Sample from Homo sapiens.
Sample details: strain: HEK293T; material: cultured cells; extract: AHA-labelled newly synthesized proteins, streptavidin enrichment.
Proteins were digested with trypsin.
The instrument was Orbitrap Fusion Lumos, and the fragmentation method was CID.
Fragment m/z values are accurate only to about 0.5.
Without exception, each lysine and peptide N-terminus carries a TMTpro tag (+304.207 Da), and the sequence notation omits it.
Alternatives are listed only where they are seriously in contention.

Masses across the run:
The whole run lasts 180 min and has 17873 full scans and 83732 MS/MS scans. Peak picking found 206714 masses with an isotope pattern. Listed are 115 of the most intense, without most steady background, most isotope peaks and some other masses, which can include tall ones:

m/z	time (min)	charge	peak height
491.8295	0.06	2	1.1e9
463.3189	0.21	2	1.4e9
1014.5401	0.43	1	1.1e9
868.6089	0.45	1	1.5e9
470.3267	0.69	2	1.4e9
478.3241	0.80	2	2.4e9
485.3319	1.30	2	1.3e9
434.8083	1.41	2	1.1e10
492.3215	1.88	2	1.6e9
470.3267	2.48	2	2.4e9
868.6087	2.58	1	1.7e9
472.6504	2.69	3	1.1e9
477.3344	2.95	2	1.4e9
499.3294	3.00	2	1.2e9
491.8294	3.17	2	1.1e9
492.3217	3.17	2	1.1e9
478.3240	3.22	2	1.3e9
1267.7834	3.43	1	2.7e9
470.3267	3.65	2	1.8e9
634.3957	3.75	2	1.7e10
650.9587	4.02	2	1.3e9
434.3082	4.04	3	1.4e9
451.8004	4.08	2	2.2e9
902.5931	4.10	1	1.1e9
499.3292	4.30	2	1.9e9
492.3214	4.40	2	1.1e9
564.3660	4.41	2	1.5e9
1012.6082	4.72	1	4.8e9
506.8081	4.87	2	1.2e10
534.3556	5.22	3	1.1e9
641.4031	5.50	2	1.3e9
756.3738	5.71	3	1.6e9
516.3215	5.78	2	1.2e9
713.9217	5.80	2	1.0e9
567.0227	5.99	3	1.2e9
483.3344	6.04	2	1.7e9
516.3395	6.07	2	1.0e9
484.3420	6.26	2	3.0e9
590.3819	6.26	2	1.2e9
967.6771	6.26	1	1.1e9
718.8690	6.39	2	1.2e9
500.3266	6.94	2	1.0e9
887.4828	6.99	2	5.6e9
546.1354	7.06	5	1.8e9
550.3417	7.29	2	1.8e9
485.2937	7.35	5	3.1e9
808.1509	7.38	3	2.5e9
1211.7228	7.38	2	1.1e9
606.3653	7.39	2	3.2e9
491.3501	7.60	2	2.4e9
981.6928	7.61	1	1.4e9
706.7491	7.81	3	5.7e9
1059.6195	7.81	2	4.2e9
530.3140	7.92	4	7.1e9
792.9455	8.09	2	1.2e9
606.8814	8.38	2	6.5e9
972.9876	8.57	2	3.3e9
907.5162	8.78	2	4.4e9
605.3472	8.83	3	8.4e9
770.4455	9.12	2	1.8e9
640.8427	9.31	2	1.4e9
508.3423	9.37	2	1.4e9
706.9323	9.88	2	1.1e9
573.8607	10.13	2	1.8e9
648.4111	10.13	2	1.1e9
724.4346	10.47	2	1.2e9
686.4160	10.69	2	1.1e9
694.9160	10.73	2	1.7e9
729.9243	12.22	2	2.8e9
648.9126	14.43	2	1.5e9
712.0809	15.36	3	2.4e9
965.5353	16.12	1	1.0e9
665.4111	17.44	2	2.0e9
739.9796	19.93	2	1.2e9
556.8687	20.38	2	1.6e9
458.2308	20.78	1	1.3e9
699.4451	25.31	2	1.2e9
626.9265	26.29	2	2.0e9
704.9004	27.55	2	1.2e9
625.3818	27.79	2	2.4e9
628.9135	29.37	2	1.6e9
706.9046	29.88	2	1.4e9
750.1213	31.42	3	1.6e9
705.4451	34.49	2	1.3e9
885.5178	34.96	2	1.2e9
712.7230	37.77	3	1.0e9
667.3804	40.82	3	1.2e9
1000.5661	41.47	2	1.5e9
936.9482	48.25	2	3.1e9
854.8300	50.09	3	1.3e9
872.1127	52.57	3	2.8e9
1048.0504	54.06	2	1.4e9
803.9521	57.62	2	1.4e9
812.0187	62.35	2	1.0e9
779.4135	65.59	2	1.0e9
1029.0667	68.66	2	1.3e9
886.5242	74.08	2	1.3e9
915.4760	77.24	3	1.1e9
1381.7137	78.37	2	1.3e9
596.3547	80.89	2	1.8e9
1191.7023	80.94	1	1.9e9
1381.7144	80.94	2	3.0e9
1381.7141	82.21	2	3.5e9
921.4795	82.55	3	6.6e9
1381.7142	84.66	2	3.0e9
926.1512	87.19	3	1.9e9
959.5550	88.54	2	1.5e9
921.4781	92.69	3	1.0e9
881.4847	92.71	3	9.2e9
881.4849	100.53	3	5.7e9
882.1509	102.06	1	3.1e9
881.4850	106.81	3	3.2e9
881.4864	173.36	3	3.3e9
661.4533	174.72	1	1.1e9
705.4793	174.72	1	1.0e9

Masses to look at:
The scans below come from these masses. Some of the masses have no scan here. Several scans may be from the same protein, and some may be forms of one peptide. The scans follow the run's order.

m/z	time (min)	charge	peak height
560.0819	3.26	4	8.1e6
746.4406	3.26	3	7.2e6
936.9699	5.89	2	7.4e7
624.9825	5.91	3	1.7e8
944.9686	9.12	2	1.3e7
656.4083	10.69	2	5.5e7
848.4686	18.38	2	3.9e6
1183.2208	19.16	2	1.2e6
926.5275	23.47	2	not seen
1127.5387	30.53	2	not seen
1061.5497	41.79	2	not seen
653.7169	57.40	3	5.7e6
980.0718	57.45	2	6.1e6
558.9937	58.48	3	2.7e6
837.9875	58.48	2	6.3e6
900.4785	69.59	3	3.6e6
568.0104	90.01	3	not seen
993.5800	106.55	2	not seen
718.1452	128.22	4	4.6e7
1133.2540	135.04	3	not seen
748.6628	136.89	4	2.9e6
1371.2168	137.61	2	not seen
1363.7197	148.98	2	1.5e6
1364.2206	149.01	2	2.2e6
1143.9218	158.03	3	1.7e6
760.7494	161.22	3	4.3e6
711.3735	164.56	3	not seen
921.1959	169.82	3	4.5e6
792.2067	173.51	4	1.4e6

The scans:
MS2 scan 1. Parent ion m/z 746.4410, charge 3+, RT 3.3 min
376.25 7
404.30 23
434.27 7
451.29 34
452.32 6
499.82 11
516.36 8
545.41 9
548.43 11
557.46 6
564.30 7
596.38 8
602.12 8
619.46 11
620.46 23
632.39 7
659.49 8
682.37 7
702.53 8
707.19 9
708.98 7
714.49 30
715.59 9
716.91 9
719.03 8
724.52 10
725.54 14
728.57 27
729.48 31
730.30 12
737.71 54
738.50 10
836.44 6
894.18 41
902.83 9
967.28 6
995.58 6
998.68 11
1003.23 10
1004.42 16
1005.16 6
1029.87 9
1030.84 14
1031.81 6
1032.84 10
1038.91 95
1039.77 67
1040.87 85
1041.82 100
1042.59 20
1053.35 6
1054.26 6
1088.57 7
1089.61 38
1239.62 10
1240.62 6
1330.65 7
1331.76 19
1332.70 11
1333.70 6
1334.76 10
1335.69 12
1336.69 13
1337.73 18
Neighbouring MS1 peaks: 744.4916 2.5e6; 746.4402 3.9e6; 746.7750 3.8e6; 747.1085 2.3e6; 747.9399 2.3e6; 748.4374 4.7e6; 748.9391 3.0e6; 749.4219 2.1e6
Ions assigned: 894.18 b7²⁺, 451.29 y1, 620.46 b5²⁺, 499.82 y3²⁺, 998.68 y3, 548.43 y2-H2O or y4-H2O²⁺, 1239.62 b5, 902.83 y7²⁺, 602.12 y7³⁺, 1240.62 b5 13C, 836.44 b6²⁺, 452.32 y1 13C, 995.58 b3, 557.46 y4²⁺
Call: EKEEDKDK (probable, 90%)
From: 26S proteasome non-ATPase regulatory subunit 2 (PSMD2, Q13200)

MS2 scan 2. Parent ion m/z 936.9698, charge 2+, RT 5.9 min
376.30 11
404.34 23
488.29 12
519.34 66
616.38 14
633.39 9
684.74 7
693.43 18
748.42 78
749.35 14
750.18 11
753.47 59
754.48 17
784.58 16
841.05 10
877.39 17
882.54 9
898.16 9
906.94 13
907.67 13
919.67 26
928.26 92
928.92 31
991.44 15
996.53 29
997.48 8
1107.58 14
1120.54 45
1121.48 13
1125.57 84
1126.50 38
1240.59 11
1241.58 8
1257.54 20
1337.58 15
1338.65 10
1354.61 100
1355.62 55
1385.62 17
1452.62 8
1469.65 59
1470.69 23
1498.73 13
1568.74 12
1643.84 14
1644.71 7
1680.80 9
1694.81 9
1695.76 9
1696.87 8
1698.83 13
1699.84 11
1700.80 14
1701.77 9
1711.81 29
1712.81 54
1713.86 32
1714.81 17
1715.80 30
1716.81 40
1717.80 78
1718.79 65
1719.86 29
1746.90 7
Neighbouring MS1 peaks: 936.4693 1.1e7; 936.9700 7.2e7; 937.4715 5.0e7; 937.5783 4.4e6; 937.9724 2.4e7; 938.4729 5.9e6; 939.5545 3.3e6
Ions assigned: 1354.61 y11, 928.26 p-H2O²⁺, 1125.57 y9, 748.42 b4, 519.34 b2, 1469.65 y12, 753.47 y6, 1355.62 y11 13C, 1120.54 b7, 1126.50 y9 13C, 928.92 p-NH3²⁺, 996.53 y8, 404.34 b1, 1470.69 y12 13C, 1257.54 b8, 693.43 b9²⁺, 1385.62 b9, 877.39 b5, 754.48 y6 13C, 1337.58 y11-NH3, 991.44 b6, 749.35 b4 13C, 1107.58 y9-H2O, 616.38 y5 or b3-NH3, 1698.83 b12, 1121.48 b7 13C, 1498.73 b10, 1568.74 b11-NH3, 488.29 y4, 376.30 a1, 1240.59 y10, 1699.84 b12 13C, 1338.65 y11-NH3 13C, 882.54 y7, 1680.80 b12-H2O, 633.39 b3, 997.48 y8 13C, 1452.62 y12-NH3, 1241.58 y10 13C
Call: VDNDENEHQLSLR (confident, 99%)
From: Nucleophosmin (NPM1, P06748)

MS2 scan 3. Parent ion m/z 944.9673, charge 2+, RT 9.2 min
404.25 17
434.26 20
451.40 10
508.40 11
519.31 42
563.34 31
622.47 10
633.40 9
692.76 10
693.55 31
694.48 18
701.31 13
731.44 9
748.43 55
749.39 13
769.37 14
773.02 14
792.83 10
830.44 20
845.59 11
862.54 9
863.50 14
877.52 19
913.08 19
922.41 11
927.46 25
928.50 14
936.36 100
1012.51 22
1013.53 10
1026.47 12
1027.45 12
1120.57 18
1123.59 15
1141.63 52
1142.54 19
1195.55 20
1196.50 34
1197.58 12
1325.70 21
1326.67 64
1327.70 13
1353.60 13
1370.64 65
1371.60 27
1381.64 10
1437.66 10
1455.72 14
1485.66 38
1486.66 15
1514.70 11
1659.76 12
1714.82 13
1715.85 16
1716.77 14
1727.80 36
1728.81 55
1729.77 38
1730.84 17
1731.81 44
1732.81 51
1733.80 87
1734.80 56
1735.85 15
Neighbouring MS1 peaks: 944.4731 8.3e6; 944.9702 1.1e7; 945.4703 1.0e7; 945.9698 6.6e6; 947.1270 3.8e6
Against scan 2, this peptide measures about 16.00 Da heavier. Recurring here: that scan's b1, b2, b3, b4, b5 and b7. Moved by the same mass, divided by the ion's charge: that scan's b9²⁺ to 701.31, b10 to 1514.70, b12 to 1714.82, y6 to 769.37, y8 to 1012.51.
Ions assigned: 936.36 p-H2O²⁺, 1370.64 y11, 748.43 b4, 1141.63 y9, 519.31 b2, 1485.66 y12, 1371.60 y11 13C, 1012.51 y8, 1142.54 y9 13C, 877.52 b5, 1120.57 b7, 404.25 b1, 1715.85 b12 13C, 1486.66 y12 13C, 1123.59 y9-H2O, 769.37 y6, 701.31 b9²⁺, 749.39 b4 13C, 1714.82 b12, 1353.60 y11-NH3, 1514.70 b10, 1013.53 y8 13C, 633.40 b3, 731.44 b4-NH3
Call: VDNDENEH[+15.9949]QLSLR (likely, 70%)
From: Nucleophosmin (NPM1, P06748), if the peptide is right

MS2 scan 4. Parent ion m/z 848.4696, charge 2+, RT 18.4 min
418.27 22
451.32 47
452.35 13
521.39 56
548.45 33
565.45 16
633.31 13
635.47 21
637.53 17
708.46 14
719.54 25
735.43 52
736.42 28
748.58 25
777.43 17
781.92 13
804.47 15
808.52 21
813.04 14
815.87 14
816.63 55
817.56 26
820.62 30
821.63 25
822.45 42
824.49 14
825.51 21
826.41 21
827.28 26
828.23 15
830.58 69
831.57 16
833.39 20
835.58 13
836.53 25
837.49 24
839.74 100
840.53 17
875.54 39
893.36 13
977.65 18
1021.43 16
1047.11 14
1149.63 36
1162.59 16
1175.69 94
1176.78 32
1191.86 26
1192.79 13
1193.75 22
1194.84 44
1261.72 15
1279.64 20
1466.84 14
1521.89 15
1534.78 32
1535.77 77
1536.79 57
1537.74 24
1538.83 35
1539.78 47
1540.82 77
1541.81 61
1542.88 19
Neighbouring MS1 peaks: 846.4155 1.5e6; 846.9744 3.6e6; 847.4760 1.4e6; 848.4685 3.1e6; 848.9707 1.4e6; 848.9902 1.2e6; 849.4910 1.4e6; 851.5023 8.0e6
Ions assigned: 839.74 p-H2O²⁺, 1175.69 y10, 521.39 b2, 1176.78 y10 13C, 719.54 y6, 418.27 y3-NH3, 977.65 b6, 1162.59 b8, 1261.72 b9, 1521.89 b11, 708.46 a4
Call: TDSQLQGQVLFR (confident, 99%)
From: Midasin (MDN1, Q9NU22)

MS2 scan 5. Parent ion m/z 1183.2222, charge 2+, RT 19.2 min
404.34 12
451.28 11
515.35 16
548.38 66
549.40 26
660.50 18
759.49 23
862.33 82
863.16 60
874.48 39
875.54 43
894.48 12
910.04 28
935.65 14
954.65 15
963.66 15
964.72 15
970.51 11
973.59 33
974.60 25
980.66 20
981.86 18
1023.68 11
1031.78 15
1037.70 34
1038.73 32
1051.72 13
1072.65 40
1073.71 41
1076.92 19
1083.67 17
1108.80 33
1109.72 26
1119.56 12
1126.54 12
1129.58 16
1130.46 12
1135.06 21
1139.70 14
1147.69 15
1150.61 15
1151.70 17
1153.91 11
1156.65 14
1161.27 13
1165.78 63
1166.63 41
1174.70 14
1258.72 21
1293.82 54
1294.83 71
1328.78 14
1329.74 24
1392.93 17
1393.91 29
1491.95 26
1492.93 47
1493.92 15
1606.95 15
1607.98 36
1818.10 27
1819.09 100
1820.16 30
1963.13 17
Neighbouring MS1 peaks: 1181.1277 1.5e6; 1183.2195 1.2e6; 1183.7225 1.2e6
Ions assigned: 548.38 y2, 1293.82 y7, 1072.65 b8, 874.48 b6, 1037.70 y4, 1108.80 y5, 973.59 b7, 1818.10 b13, 1491.95 y9, 1109.72 y5 13C, 549.40 y2 13C, 974.60 b7 13C, 759.49 b5, 980.66 y3, 660.50 b4, 1392.93 y8, 1129.58 b9, 963.66 y3-NH3, 1606.95 y10, 1328.78 b11, 1130.46 b9 13C, 404.34 b1, 451.28 y1
Call: VGQAVDVVGQAGKPK (confident, 99%)
From: 26S proteasome non-ATPase regulatory subunit 2 (PSMD2, Q13200)

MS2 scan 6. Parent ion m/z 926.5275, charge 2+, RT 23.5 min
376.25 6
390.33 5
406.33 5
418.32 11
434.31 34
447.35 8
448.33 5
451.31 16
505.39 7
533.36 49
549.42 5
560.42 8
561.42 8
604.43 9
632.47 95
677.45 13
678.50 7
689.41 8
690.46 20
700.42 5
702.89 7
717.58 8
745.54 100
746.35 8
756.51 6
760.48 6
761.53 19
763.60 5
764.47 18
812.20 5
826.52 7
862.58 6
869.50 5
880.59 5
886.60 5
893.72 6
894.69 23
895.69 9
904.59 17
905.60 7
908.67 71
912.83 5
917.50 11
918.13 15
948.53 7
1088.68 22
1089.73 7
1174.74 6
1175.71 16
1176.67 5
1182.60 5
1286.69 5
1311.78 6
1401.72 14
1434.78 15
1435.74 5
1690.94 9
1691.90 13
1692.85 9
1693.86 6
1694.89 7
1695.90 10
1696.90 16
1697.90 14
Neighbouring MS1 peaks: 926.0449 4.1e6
Ions assigned: 434.31 y1-NH3, 1088.68 y7, 764.47 b4, 904.59 y5, 1175.71 y8, 451.31 y1, 1434.78 y10, 1401.72 b10, 677.45 b3, 917.50 p-H2O²⁺, 418.32 b1, 948.53 b6, 1089.73 y7 13C, 678.50 y3, 905.60 y5 13C, 1174.74 b8, 886.60 y5-H2O, 549.42 b2, 1435.74 y10 13C, 390.33 a1, 1176.67 y8 13C, 1286.69 y9-NH3
Call: IMQSPSPENLK (confident, 99%)
From: Midasin (MDN1, Q9NU22)

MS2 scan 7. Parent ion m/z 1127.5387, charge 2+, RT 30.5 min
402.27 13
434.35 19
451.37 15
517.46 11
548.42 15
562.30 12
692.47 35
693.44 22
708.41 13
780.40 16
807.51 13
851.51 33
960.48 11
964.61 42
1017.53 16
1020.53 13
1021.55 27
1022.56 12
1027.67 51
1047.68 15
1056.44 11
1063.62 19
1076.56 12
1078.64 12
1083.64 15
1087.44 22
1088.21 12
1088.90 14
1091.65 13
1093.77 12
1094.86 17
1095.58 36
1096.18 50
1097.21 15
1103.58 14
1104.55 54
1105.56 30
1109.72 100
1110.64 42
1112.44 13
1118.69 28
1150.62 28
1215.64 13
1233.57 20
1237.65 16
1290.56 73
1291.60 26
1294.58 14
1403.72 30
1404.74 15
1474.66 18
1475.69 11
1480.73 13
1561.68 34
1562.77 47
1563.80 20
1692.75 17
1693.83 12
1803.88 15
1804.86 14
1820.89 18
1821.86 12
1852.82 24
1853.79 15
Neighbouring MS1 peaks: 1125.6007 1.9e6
Ions assigned: 1290.56 y11, 1104.55 y9, 964.61 b6, 1561.68 y14, 851.51 b5, 1403.72 y12, 1105.56 y9 13C, 1118.69 p-H2O²⁺, 1150.62 b8, 1021.55 b7, 1291.60 y11 13C, 1852.82 b14, 693.44 b3, 1233.57 y10, 434.35 b1, 1474.66 y13, 1820.89 y16, 1692.75 y15, 780.40 b4, 1017.53 y8, 1237.65 b9, 1853.79 b14 13C, 1404.74 y12 13C, 1803.88 y16-NH3, 1294.58 b10, 1804.86 y16-NH3 13C, 402.27 y3, 1215.64 y10-H2O, 1480.73 b11, 562.30 b2, 1022.56 b7 13C, 1821.86 y16 13C, 1693.83 y15 13C, 1475.69 y13 13C, 960.48 y7, 517.46 y4
Call: EQMSALGESGWQEDINR (confident, 99%)
From: Midasin (MDN1, Q9NU22)

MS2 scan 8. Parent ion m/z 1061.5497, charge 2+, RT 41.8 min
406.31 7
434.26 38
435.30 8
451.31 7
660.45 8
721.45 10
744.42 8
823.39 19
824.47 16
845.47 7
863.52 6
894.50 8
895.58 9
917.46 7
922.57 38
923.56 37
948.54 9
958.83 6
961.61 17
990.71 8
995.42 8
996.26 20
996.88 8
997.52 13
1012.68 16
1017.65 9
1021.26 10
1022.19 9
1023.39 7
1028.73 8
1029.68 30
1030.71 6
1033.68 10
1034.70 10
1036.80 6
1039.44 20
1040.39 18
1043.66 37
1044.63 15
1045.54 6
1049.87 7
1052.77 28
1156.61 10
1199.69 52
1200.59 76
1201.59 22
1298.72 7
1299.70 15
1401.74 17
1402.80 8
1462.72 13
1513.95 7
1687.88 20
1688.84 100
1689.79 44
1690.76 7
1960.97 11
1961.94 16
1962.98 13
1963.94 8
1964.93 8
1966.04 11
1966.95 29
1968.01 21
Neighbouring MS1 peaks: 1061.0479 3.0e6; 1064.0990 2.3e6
Ions assigned: 1052.77 p-H2O²⁺, 1401.74 y13, 721.45 b4, 1156.61 y10, 948.54 b7-H2O, 744.42 y6, 1402.80 y13 13C, 845.47 y7
Call: GMIDGSTPTITPNPNFR (likely, 75%); alternatively EPEYVPWTATSGPGGIR via the M+1 peak (unlikely, 10%)
The fragments do not clearly separate these candidates.
From: Midasin (MDN1, Q9NU22), if the peptide is right

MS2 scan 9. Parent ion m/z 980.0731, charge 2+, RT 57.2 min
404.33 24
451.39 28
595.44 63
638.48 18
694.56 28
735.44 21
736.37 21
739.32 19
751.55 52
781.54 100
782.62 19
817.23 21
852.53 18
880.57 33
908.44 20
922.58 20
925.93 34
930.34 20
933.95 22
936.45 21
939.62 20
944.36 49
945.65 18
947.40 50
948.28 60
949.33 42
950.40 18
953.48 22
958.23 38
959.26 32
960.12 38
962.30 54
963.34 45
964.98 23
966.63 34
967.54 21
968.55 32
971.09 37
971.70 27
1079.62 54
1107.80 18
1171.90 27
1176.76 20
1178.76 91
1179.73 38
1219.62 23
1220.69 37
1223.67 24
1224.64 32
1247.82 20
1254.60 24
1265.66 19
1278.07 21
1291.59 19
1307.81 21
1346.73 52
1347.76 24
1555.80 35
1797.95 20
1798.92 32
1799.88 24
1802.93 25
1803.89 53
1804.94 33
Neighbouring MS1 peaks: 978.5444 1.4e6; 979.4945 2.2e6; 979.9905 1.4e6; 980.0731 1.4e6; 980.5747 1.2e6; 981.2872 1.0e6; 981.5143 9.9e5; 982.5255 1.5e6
Ions assigned: 781.54 y5 or b4, 1178.76 y9, 595.44 y3, 1079.62 b7, 1179.73 y9 13C, 971.09 p-H2O²⁺, 1555.80 y12, 966.63 b6, 880.57 y6, 451.39 y1, 694.56 y4, 404.33 b1, 967.54 b6 13C, 1307.81 y10, 1247.82 b9-H2O, 1265.66 b9, 1107.80 y8, 852.53 b5
Call: VFTEANLVSVGSK (confident, 99%)
From: Midasin (MDN1, Q9NU22)

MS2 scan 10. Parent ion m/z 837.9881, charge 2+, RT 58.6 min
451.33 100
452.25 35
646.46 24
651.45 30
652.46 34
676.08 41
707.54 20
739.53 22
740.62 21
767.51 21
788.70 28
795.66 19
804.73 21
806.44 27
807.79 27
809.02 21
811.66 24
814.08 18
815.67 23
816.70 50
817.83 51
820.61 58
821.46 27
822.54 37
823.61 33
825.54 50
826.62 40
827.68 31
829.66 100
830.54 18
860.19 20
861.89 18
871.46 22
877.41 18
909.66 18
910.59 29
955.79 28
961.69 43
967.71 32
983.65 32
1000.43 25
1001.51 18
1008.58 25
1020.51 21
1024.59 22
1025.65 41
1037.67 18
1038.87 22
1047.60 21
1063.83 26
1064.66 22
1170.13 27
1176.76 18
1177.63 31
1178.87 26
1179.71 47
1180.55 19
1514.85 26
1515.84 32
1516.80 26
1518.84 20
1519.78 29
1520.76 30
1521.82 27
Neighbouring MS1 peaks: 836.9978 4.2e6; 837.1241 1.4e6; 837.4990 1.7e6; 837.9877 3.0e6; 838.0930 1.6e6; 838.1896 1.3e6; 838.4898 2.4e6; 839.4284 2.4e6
Ions assigned: 451.33 y1, 651.45 y3, 739.53 b3, 1024.59 b6, 1020.51 y7-NH3, 1037.67 y7, 909.66 b5
Call: FWTVADTVK (probable, 95%)
From: Midasin (MDN1, Q9NU22)

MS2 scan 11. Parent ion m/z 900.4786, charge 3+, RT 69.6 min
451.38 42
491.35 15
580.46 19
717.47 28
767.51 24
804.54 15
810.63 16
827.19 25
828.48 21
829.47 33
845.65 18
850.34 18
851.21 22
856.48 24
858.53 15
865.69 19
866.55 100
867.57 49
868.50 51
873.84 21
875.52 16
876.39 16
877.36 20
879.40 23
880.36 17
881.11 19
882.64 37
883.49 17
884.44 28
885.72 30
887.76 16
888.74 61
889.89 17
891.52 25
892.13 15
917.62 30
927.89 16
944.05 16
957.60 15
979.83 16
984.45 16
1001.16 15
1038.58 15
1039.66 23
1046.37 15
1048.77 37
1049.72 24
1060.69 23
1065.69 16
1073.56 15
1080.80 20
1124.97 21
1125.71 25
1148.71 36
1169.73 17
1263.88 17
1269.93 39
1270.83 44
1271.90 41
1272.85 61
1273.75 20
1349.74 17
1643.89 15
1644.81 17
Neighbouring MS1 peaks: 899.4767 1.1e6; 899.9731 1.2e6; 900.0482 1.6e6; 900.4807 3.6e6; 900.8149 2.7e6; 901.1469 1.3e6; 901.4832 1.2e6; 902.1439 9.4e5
Ions assigned: 866.55 b5, 867.57 b5 13C, 451.38 y1, 1048.77 y15²⁺, 917.62 y13²⁺, 717.47 y3, 767.51 b4, 1060.69 b16²⁺, 828.48 y4-NH3, 1124.97 b17²⁺, 580.46 y2, 845.65 y4, 1169.73 y17²⁺, 927.89 b14²⁺, 804.54 y11²⁺, 491.35 b2
Call: GEIYVPELGMSFQVQHEK (confident, 99%)
From: Midasin (MDN1, Q9NU22)

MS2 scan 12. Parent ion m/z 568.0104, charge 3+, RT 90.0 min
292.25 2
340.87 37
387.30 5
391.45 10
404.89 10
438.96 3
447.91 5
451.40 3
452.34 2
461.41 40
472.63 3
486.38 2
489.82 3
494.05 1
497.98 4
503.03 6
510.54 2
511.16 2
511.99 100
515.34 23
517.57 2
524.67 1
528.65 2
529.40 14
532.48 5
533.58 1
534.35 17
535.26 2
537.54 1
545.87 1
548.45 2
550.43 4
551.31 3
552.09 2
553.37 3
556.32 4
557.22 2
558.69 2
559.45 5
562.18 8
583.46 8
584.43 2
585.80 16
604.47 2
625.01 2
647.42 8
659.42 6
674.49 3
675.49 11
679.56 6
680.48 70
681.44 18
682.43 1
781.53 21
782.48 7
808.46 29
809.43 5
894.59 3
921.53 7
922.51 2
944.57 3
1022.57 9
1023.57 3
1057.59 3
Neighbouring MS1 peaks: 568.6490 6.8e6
Ions assigned: 511.99 b7²⁺, 680.48 y6, 461.41 b6²⁺, 340.87 y6²⁺, 808.46 b5, 515.34 b3-NH3, 781.53 y7, 681.44 y6 13C, 585.80 y10²⁺, 404.89 b5²⁺, 391.45 y7²⁺, 1022.57 b7, 562.18 p-H2O³⁺, 583.46 y5, 921.53 b6, 782.48 y7 13C, 679.56 b4, 809.43 b5 13C, 447.91 y8²⁺, 532.48 b3, 387.30 y3, 894.59 y8, 922.51 b6 13C, 584.43 y5 13C, 533.58 b3 13C
Call: LGGFEITPPVVLR (confident, 99%)
From: Nucleophosmin (NPM1, P06748)

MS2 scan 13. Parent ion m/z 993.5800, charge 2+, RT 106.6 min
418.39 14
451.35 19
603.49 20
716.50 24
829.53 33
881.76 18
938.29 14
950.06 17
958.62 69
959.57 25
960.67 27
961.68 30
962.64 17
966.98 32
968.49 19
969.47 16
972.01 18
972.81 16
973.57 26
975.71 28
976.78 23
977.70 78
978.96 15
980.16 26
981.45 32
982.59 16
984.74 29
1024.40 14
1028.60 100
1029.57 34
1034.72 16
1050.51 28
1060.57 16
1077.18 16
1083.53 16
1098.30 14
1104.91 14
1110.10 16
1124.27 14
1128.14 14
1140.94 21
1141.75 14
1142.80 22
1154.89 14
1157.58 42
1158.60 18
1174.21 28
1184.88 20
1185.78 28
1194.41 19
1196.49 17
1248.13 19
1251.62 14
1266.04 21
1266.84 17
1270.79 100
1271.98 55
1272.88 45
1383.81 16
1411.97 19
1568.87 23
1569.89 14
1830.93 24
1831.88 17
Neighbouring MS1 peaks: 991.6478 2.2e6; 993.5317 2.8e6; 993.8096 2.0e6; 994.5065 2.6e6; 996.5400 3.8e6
Ions assigned: 1028.60 y10, 1270.79 y12, 958.62 b6, 1271.98 y12 13C, 1157.58 y11, 1029.57 y10 13C, 829.53 b5, 984.74 p-H2O²⁺, 959.57 b6 13C, 716.50 b4, 1568.87 y15, 603.49 b3, 1158.60 y11 13C, 1383.81 y13, 1569.89 y15 13C, 418.39 b1
Call: LNALLEPGGVLTISER (probable, 90%)
From: Midasin (MDN1, Q9NU22)

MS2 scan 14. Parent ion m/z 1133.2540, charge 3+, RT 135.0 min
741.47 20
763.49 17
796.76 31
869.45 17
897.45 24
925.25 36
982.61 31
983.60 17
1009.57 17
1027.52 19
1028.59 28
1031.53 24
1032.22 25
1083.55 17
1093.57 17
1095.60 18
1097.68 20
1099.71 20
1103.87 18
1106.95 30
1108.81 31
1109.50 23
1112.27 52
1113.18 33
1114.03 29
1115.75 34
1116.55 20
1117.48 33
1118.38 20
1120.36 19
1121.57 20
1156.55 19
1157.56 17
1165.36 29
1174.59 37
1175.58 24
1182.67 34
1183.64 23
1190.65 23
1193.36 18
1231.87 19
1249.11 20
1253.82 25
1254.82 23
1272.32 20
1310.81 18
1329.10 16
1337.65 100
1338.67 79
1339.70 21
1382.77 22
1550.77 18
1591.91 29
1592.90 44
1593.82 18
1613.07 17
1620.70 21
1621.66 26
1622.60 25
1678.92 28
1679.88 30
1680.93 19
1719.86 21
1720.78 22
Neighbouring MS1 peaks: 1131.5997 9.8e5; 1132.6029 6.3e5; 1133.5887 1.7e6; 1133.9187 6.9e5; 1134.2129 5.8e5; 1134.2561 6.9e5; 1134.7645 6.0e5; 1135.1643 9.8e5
Ions assigned: 1337.65 b8, 1338.67 b8 13C, 1174.59 b7, 925.25 y17²⁺, 1182.67 y10, 796.76 y14²⁺, 1108.81 b17²⁺, 982.61 y8 or y18²⁺, 1679.88 y15 13C, 1591.91 y14, 1678.92 y15, 1621.66 b11 13C, 1253.82 y11, 1175.58 b7 13C, 1183.64 y10 13C, 1254.82 y11 13C, 1382.77 y24²⁺, 1720.78 b12 13C, 1620.70 b11, 1719.86 b12, 1099.71 b17-H2O²⁺, 741.47 y6, 1027.52 b6, 1095.60 y9, 763.49 b4, 869.45 y7
Call: LSEEYTFYPDAVSPLQASILQLQHGMR (confident, 99%)
From: Midasin (MDN1, Q9NU22)

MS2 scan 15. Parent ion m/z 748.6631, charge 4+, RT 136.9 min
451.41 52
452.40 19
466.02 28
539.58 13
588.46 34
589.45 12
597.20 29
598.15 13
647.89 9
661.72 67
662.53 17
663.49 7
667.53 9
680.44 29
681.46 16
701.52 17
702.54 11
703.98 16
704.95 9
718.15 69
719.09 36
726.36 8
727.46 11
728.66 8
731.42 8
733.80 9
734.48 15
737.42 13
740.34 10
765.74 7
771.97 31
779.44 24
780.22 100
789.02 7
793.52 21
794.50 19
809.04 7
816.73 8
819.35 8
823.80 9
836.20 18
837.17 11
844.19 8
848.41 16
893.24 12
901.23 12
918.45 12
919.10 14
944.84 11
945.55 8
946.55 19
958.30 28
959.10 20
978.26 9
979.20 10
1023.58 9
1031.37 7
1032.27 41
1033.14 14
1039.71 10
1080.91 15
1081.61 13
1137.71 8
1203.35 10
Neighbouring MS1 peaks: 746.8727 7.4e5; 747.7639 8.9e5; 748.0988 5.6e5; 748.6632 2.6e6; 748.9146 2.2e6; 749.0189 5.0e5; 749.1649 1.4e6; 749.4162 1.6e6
Ions assigned: 718.15 b9²⁺, 661.72 b8²⁺, 451.41 y1, 588.46 y2, 680.44 b3, 958.30 y14²⁺, 466.02 b5²⁺, 779.44 y11²⁺, 793.52 b4, 836.20 y12²⁺, 701.52 y3, 681.46 b3 13C, 539.58 b6²⁺, 589.45 y2 13C, 731.42 y10²⁺
Call: FVELHFDELPSSELETILHK (confident, 99%)
From: Midasin (MDN1, Q9NU22)

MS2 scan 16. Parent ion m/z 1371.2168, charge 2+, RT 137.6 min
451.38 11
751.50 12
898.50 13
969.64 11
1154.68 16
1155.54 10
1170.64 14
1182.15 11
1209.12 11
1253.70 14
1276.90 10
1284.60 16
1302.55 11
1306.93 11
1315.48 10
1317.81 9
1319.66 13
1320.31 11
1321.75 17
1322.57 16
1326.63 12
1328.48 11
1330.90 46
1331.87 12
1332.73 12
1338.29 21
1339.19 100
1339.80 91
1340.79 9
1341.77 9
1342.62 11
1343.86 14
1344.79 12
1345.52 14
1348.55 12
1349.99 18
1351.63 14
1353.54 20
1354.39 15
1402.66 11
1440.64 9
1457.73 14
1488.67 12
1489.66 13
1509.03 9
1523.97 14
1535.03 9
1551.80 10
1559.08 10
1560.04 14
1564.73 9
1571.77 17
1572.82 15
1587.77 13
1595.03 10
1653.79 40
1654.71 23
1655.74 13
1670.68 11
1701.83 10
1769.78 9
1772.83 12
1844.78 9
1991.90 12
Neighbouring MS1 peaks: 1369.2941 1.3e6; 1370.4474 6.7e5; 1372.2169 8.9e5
Ions assigned: 1653.79 y13-NH3, 1654.71 y13-NH3 13C, 1571.77 y12, 1284.60 b9, 1154.68 y8, 1572.82 y12 13C, 1457.73 y11, 1170.64 b8, 1253.70 y9, 898.50 y5, 1587.77 b12, 1489.66 b11 13C, 1991.90 y16, 1488.67 b11, 1772.83 b14, 751.50 y4, 451.38 y1, 969.64 y6, 1701.83 b13, 1155.54 y8 13C, 1341.77 b10
Call: M[+15.9949]NLASSFVNGFVNAAFGQDK (confident, 99%)
From: 26S proteasome non-ATPase regulatory subunit 2 (PSMD2, Q13200)

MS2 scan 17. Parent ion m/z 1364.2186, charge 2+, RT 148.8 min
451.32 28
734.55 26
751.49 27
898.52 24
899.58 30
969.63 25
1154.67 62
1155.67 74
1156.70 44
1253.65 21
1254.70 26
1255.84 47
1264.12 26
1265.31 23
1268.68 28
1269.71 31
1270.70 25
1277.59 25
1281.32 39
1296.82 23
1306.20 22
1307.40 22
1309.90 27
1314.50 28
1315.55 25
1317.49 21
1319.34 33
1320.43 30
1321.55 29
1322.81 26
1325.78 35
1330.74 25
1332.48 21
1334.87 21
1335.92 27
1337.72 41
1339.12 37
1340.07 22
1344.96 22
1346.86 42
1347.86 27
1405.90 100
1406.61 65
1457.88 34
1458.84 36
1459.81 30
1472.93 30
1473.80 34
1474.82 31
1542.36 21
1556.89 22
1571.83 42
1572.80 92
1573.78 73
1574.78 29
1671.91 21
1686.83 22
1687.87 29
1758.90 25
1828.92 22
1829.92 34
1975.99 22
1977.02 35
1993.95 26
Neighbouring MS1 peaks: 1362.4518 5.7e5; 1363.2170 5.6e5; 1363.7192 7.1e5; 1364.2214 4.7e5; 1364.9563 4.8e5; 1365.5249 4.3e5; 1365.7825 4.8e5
Ions assigned: 1572.80 y12, 1155.67 y8, 1573.78 y12 13C, 1154.67 b8, 1156.70 y8 13C, 1571.83 b12, 1458.84 y11, 1325.78 b10, 1473.80 b11 13C, 1472.93 b11, 1459.81 y11 13C, 451.32 y1, 1268.68 b9, 751.49 y4, 1254.70 y9, 734.55 b4, 969.63 y6, 898.52 y5, 1828.92 b15, 1686.83 b13, 1975.99 b16 or y16-NH3, 1671.91 y13
Call: MNLASSFVNGFVN[+0.9840]AAFGQDK via the M+1 peak (probable, 85%)
From: 26S proteasome non-ATPase regulatory subunit 2 (PSMD2, Q13200)

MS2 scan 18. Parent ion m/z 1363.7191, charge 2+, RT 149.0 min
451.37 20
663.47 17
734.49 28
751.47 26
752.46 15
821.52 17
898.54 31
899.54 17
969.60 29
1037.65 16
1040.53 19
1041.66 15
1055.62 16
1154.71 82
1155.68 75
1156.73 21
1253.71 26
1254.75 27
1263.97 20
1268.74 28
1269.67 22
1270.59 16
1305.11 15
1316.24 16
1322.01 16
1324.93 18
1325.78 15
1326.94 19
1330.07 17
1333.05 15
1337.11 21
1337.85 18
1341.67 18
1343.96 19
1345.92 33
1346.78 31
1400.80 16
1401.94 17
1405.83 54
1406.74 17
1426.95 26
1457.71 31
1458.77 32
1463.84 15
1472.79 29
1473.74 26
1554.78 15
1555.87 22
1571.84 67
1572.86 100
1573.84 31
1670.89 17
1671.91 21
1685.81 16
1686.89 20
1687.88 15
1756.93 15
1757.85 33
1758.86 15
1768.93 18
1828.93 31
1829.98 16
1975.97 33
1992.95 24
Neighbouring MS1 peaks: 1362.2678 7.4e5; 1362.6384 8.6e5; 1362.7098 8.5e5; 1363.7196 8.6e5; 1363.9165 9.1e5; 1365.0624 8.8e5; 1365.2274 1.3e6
Compared with scan 16, the neutral mass is about 15.00 Da lighter. Shared peaks include that scan's y1, y4, y5 and y6. Shifted by that mass: that scan's b13 to 1686.89, b14 to 1757.85.
Ions assigned: 1572.86 y12, 1154.71 b8, 1155.68 y8, 1571.84 b12, 1975.97 b16, 1757.85 b14, 1458.77 y11, 1828.93 b15, 1573.84 y12 13C, 898.54 y5, 969.60 y6, 1472.79 b11, 1268.74 b9, 734.49 b4, 1254.75 y9, 1473.74 b11 13C, 751.47 y4, 1992.95 y16, 1555.87 y12-NH3, 1269.67 b9 13C, 1156.73 y8 13C, 1671.91 y13, 451.37 y1, 1686.89 b13, 1040.53 y7, 821.52 b5, 663.47 b3, 899.54 y5 13C, 1829.98 b15 13C, 1037.65 b7-H2O, 1055.62 b7, 1325.78 b10, 752.46 y4 13C, 1758.86 b14 13C, 1041.66 y7 13C, 1687.88 b13 13C, 1554.78 y12-H2O or b12-NH3
Call: MNLASSFVNGFVN[+0.9840]AAFGQDK (likely, 80%); alternatively MNLASSFVN[+0.9840]GFVNAAFGQDK (unlikely, 10%)
From: 26S proteasome non-ATPase regulatory subunit 2 (PSMD2, Q13200)

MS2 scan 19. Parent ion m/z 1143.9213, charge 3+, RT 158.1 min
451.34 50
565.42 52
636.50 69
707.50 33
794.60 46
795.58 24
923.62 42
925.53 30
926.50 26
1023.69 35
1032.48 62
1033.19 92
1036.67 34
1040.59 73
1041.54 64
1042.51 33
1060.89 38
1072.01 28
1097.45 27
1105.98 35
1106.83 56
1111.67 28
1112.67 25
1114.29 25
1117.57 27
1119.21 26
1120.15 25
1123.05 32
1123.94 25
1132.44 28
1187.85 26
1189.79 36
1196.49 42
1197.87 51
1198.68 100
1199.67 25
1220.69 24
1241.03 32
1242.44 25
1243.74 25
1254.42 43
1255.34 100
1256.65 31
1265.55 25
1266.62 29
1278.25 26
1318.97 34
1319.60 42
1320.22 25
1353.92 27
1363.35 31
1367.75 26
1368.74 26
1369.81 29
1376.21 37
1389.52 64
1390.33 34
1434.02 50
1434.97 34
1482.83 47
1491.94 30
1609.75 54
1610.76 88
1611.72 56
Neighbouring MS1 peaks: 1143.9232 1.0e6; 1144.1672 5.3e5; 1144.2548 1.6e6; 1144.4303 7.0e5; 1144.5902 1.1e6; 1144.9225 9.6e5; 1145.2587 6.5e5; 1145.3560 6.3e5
Ions assigned: 1040.59 b6, 636.50 y3, 1032.48 y16²⁺ or b15²⁺, 1609.75 b11, 565.42 y2, 1197.87 b18²⁺, 451.34 y1, 794.60 y5, 1254.42 b19²⁺, 923.62 y6, 1105.98 b16²⁺, 1318.97 b20²⁺, 1036.67 y7, 707.50 y4, 925.53 b5, 1368.74 y10 13C, 1367.75 y10, 1265.55 b8, 795.58 y5 13C, 1220.69 y9
Call: NLMDFDPQTDQPDQLFALLESAANK (confident, 99%)
From: Midasin (MDN1, Q9NU22)

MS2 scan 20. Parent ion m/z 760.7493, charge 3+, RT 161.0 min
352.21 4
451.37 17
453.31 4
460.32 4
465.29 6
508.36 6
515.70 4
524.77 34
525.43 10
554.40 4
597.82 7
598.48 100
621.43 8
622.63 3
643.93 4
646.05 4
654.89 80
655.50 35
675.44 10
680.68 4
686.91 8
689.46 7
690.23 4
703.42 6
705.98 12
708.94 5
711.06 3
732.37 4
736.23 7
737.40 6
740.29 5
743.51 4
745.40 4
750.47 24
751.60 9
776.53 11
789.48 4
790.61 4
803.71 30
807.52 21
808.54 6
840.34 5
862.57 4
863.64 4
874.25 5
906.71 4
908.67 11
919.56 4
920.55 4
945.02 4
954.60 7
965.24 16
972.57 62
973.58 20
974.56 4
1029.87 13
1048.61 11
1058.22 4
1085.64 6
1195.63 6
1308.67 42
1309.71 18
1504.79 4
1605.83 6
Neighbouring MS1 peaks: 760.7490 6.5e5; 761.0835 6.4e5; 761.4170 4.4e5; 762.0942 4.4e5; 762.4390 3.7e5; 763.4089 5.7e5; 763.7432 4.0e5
Ions assigned: 598.48 b8²⁺, 654.89 b9²⁺, 972.57 y9, 1308.67 b9, 524.77 b7²⁺, 803.71 b12²⁺, 973.58 y9 13C, 1309.71 b9 13C, 965.24 b15²⁺, 1029.87 b16²⁺, 776.53 y7, 908.67 b14²⁺, 1048.61 b7, 675.44 y6, 954.60 y9-H2O, 689.46 b4, 1605.83 b12, 703.42 b10²⁺, 465.29 y4, 1195.63 b8, 1085.64 y10, 1504.79 b11, 790.61 b5, 646.05 b9-H2O²⁺, 1058.22 b17²⁺, 919.56 b6, 352.21 y3
Call: AELATEEFLPVTPILEGF (confident, 99%)
From: 26S proteasome non-ATPase regulatory subunit 2 (PSMD2, Q13200)

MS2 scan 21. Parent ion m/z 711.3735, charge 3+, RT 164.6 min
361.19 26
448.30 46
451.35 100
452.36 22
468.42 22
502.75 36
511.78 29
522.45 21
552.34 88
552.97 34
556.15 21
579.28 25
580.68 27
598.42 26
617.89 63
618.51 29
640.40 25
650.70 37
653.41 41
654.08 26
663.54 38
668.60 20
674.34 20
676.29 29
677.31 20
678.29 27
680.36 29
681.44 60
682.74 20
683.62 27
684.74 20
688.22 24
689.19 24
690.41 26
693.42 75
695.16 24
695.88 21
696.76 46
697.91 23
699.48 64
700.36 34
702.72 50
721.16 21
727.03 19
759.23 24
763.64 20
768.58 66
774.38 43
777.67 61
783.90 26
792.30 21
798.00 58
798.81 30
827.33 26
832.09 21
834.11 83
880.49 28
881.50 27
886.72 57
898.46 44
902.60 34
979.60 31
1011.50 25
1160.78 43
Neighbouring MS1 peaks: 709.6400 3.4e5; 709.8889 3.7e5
Ions assigned: 552.34 b8-H2O²⁺, 834.11 b13-H2O²⁺, 768.58 b12-H2O²⁺, 617.89 b9²⁺, 777.67 b12²⁺, 886.72 b14²⁺, 448.30 y4, 898.46 y8, 653.41 b10²⁺, 979.60 b16²⁺, 680.36 y6, 361.19 y3, 827.33 y7, 579.28 y5, 1011.50 y9, 556.15 y10²⁺, 727.03 b11²⁺
Call: FAADIISVLAM[+15.9949]TMSGER (probable, 90%)
From: 26S proteasome non-ATPase regulatory subunit 2 (PSMD2, Q13200)

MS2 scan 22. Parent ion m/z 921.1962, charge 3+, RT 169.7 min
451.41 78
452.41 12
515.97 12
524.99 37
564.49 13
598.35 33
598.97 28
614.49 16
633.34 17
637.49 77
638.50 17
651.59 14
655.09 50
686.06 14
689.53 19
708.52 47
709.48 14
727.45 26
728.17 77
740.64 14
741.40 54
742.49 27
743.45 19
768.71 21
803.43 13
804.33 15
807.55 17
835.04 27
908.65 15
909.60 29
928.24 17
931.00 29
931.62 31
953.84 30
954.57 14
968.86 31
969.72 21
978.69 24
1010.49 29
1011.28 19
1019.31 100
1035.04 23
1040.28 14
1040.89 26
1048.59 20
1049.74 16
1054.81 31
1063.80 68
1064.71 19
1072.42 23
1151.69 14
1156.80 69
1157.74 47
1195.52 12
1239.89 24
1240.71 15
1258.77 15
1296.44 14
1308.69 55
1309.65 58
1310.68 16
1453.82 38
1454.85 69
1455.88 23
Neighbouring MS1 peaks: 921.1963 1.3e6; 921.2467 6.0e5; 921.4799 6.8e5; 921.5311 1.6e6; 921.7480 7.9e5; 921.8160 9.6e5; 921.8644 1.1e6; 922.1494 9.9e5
Compared with scan 20, the neutral mass is about 481.34 Da heavier. The peaks in common include that scan's b4, b7, b8, b9, b12²⁺ and b14²⁺. Shifted by that mass: scan 20's y6 to 1156.80 (y10 here), y9 to 1453.82 (y13 here).
Ions assigned: 1156.80 y10, 1308.69 b9, 1157.74 y10 13C, 1453.82 y13, 727.45 y13²⁺, 1048.59 b7, 689.53 b4, 1049.74 b7 13C, 908.65 b14²⁺, 803.43 b12²⁺, 1195.52 b8
Call: AELATEEFLPVTPILEGFVILR (probable, 90%)
From: 26S proteasome non-ATPase regulatory subunit 2 (PSMD2, Q13200)

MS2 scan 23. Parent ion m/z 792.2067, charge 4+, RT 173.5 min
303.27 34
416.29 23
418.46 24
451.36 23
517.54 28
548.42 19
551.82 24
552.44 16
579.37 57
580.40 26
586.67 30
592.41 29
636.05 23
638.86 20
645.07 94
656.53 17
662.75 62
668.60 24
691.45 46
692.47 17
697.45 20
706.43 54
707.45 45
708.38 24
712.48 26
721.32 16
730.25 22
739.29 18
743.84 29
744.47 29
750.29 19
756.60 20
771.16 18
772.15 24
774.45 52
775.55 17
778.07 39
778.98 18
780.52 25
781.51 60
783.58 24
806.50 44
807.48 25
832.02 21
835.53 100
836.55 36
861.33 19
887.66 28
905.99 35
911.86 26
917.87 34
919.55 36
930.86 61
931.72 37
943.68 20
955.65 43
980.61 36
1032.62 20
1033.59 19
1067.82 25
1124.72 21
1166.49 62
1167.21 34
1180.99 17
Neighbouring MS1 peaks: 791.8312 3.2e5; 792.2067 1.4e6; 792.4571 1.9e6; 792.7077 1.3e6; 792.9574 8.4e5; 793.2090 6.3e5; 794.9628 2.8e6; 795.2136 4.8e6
Ions assigned: 835.53 b6, 1166.49 y21²⁺, 930.86 y16²⁺, 579.37 y4, 691.45 b4, 707.45 y5, 806.50 y6, 919.55 y7, 303.27 y2, 592.41 b3, 580.40 y4 13C, 807.48 y6 13C, 1067.82 b19²⁺, 708.38 y5 13C, 416.29 y3, 1032.62 y8, 861.33 b15²⁺, 771.16 y13-H2O²⁺, 1180.99 b21²⁺, 692.47 b4 13C
Call: STVVGSPTSSVSTLIQTAILIVQYLQR (confident, 99%)
From: Midasin (MDN1, Q9NU22)

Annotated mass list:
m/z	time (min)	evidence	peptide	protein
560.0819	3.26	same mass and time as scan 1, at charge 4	EKEEDKDK	PSMD2
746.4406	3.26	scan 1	EKEEDKDK	PSMD2
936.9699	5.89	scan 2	VDNDENEHQLSLR	NPM1
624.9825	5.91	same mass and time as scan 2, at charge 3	VDNDENEHQLSLR	NPM1
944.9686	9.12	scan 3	VDNDENEH[+15.9949]QLSLR (uncertain)	NPM1, if the peptide is right
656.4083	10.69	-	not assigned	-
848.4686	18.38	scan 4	TDSQLQGQVLFR	MDN1
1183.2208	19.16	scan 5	VGQAVDVVGQAGKPK	PSMD2
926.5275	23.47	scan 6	IMQSPSPENLK	MDN1
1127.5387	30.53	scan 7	EQMSALGESGWQEDINR	MDN1
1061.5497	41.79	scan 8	GMIDGSTPTITPNPNFR (uncertain)	MDN1, if the peptide is right
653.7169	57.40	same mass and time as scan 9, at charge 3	VFTEANLVSVGSK	MDN1
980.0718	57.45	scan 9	VFTEANLVSVGSK	MDN1
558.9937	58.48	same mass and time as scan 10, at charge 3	FWTVADTVK	MDN1
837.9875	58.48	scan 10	FWTVADTVK	MDN1
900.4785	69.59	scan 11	GEIYVPELGMSFQVQHEK	MDN1
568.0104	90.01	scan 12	LGGFEITPPVVLR	NPM1
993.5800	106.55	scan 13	LNALLEPGGVLTISER	MDN1
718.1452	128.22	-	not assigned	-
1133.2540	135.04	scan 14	LSEEYTFYPDAVSPLQASILQLQHGMR	MDN1
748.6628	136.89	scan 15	FVELHFDELPSSELETILHK	MDN1
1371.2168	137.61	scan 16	M[+15.9949]NLASSFVNGFVNAAFGQDK	PSMD2
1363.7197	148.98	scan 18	MNLASSFVNGFVN[+0.9840]AAFGQDK (uncertain)	PSMD2
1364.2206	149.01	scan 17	MNLASSFVNGFVN[+0.9840]AAFGQDK via the M+1 peak	PSMD2
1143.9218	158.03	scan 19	NLMDFDPQTDQPDQLFALLESAANK	MDN1
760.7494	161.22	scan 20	AELATEEFLPVTPILEGF	PSMD2
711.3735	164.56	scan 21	FAADIISVLAM[+15.9949]TMSGER	PSMD2
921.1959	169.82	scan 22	AELATEEFLPVTPILEGFVILR	PSMD2
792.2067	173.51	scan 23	STVVGSPTSSVSTLIQTAILIVQYLQR	MDN1

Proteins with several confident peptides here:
- Scans 1, 5, 16, 17, 18, 20, 21 and 22: 6 peptides of 26S proteasome non-ATPase regulatory subunit 2 (PSMD2, Q13200). These scans cover residues 121-137, 370-389, 624-631, 846-860 and 880-901 of its 908 residues.
- Scans 2 and 12: 2 peptides of Nucleophosmin (NPM1, P06748). These scans cover residues 33-45 and 89-101 of its 294 residues. Scan 3 may belong here too.
- Scans 4, 6, 7, 9, 10, 11, 13, 14, 15, 19 and 23: 11 peptides of Midasin (MDN1, Q9NU22). These scans cover residues 1215-1234, 1844-1861, 2255-2270, 2353-2379, 2489-2499, 2609-2633, 2644-2656, 2727-2735, 2831-2847, 3130-3141 and 3386-3412 of its 5596 residues. Scan 8 may belong here too.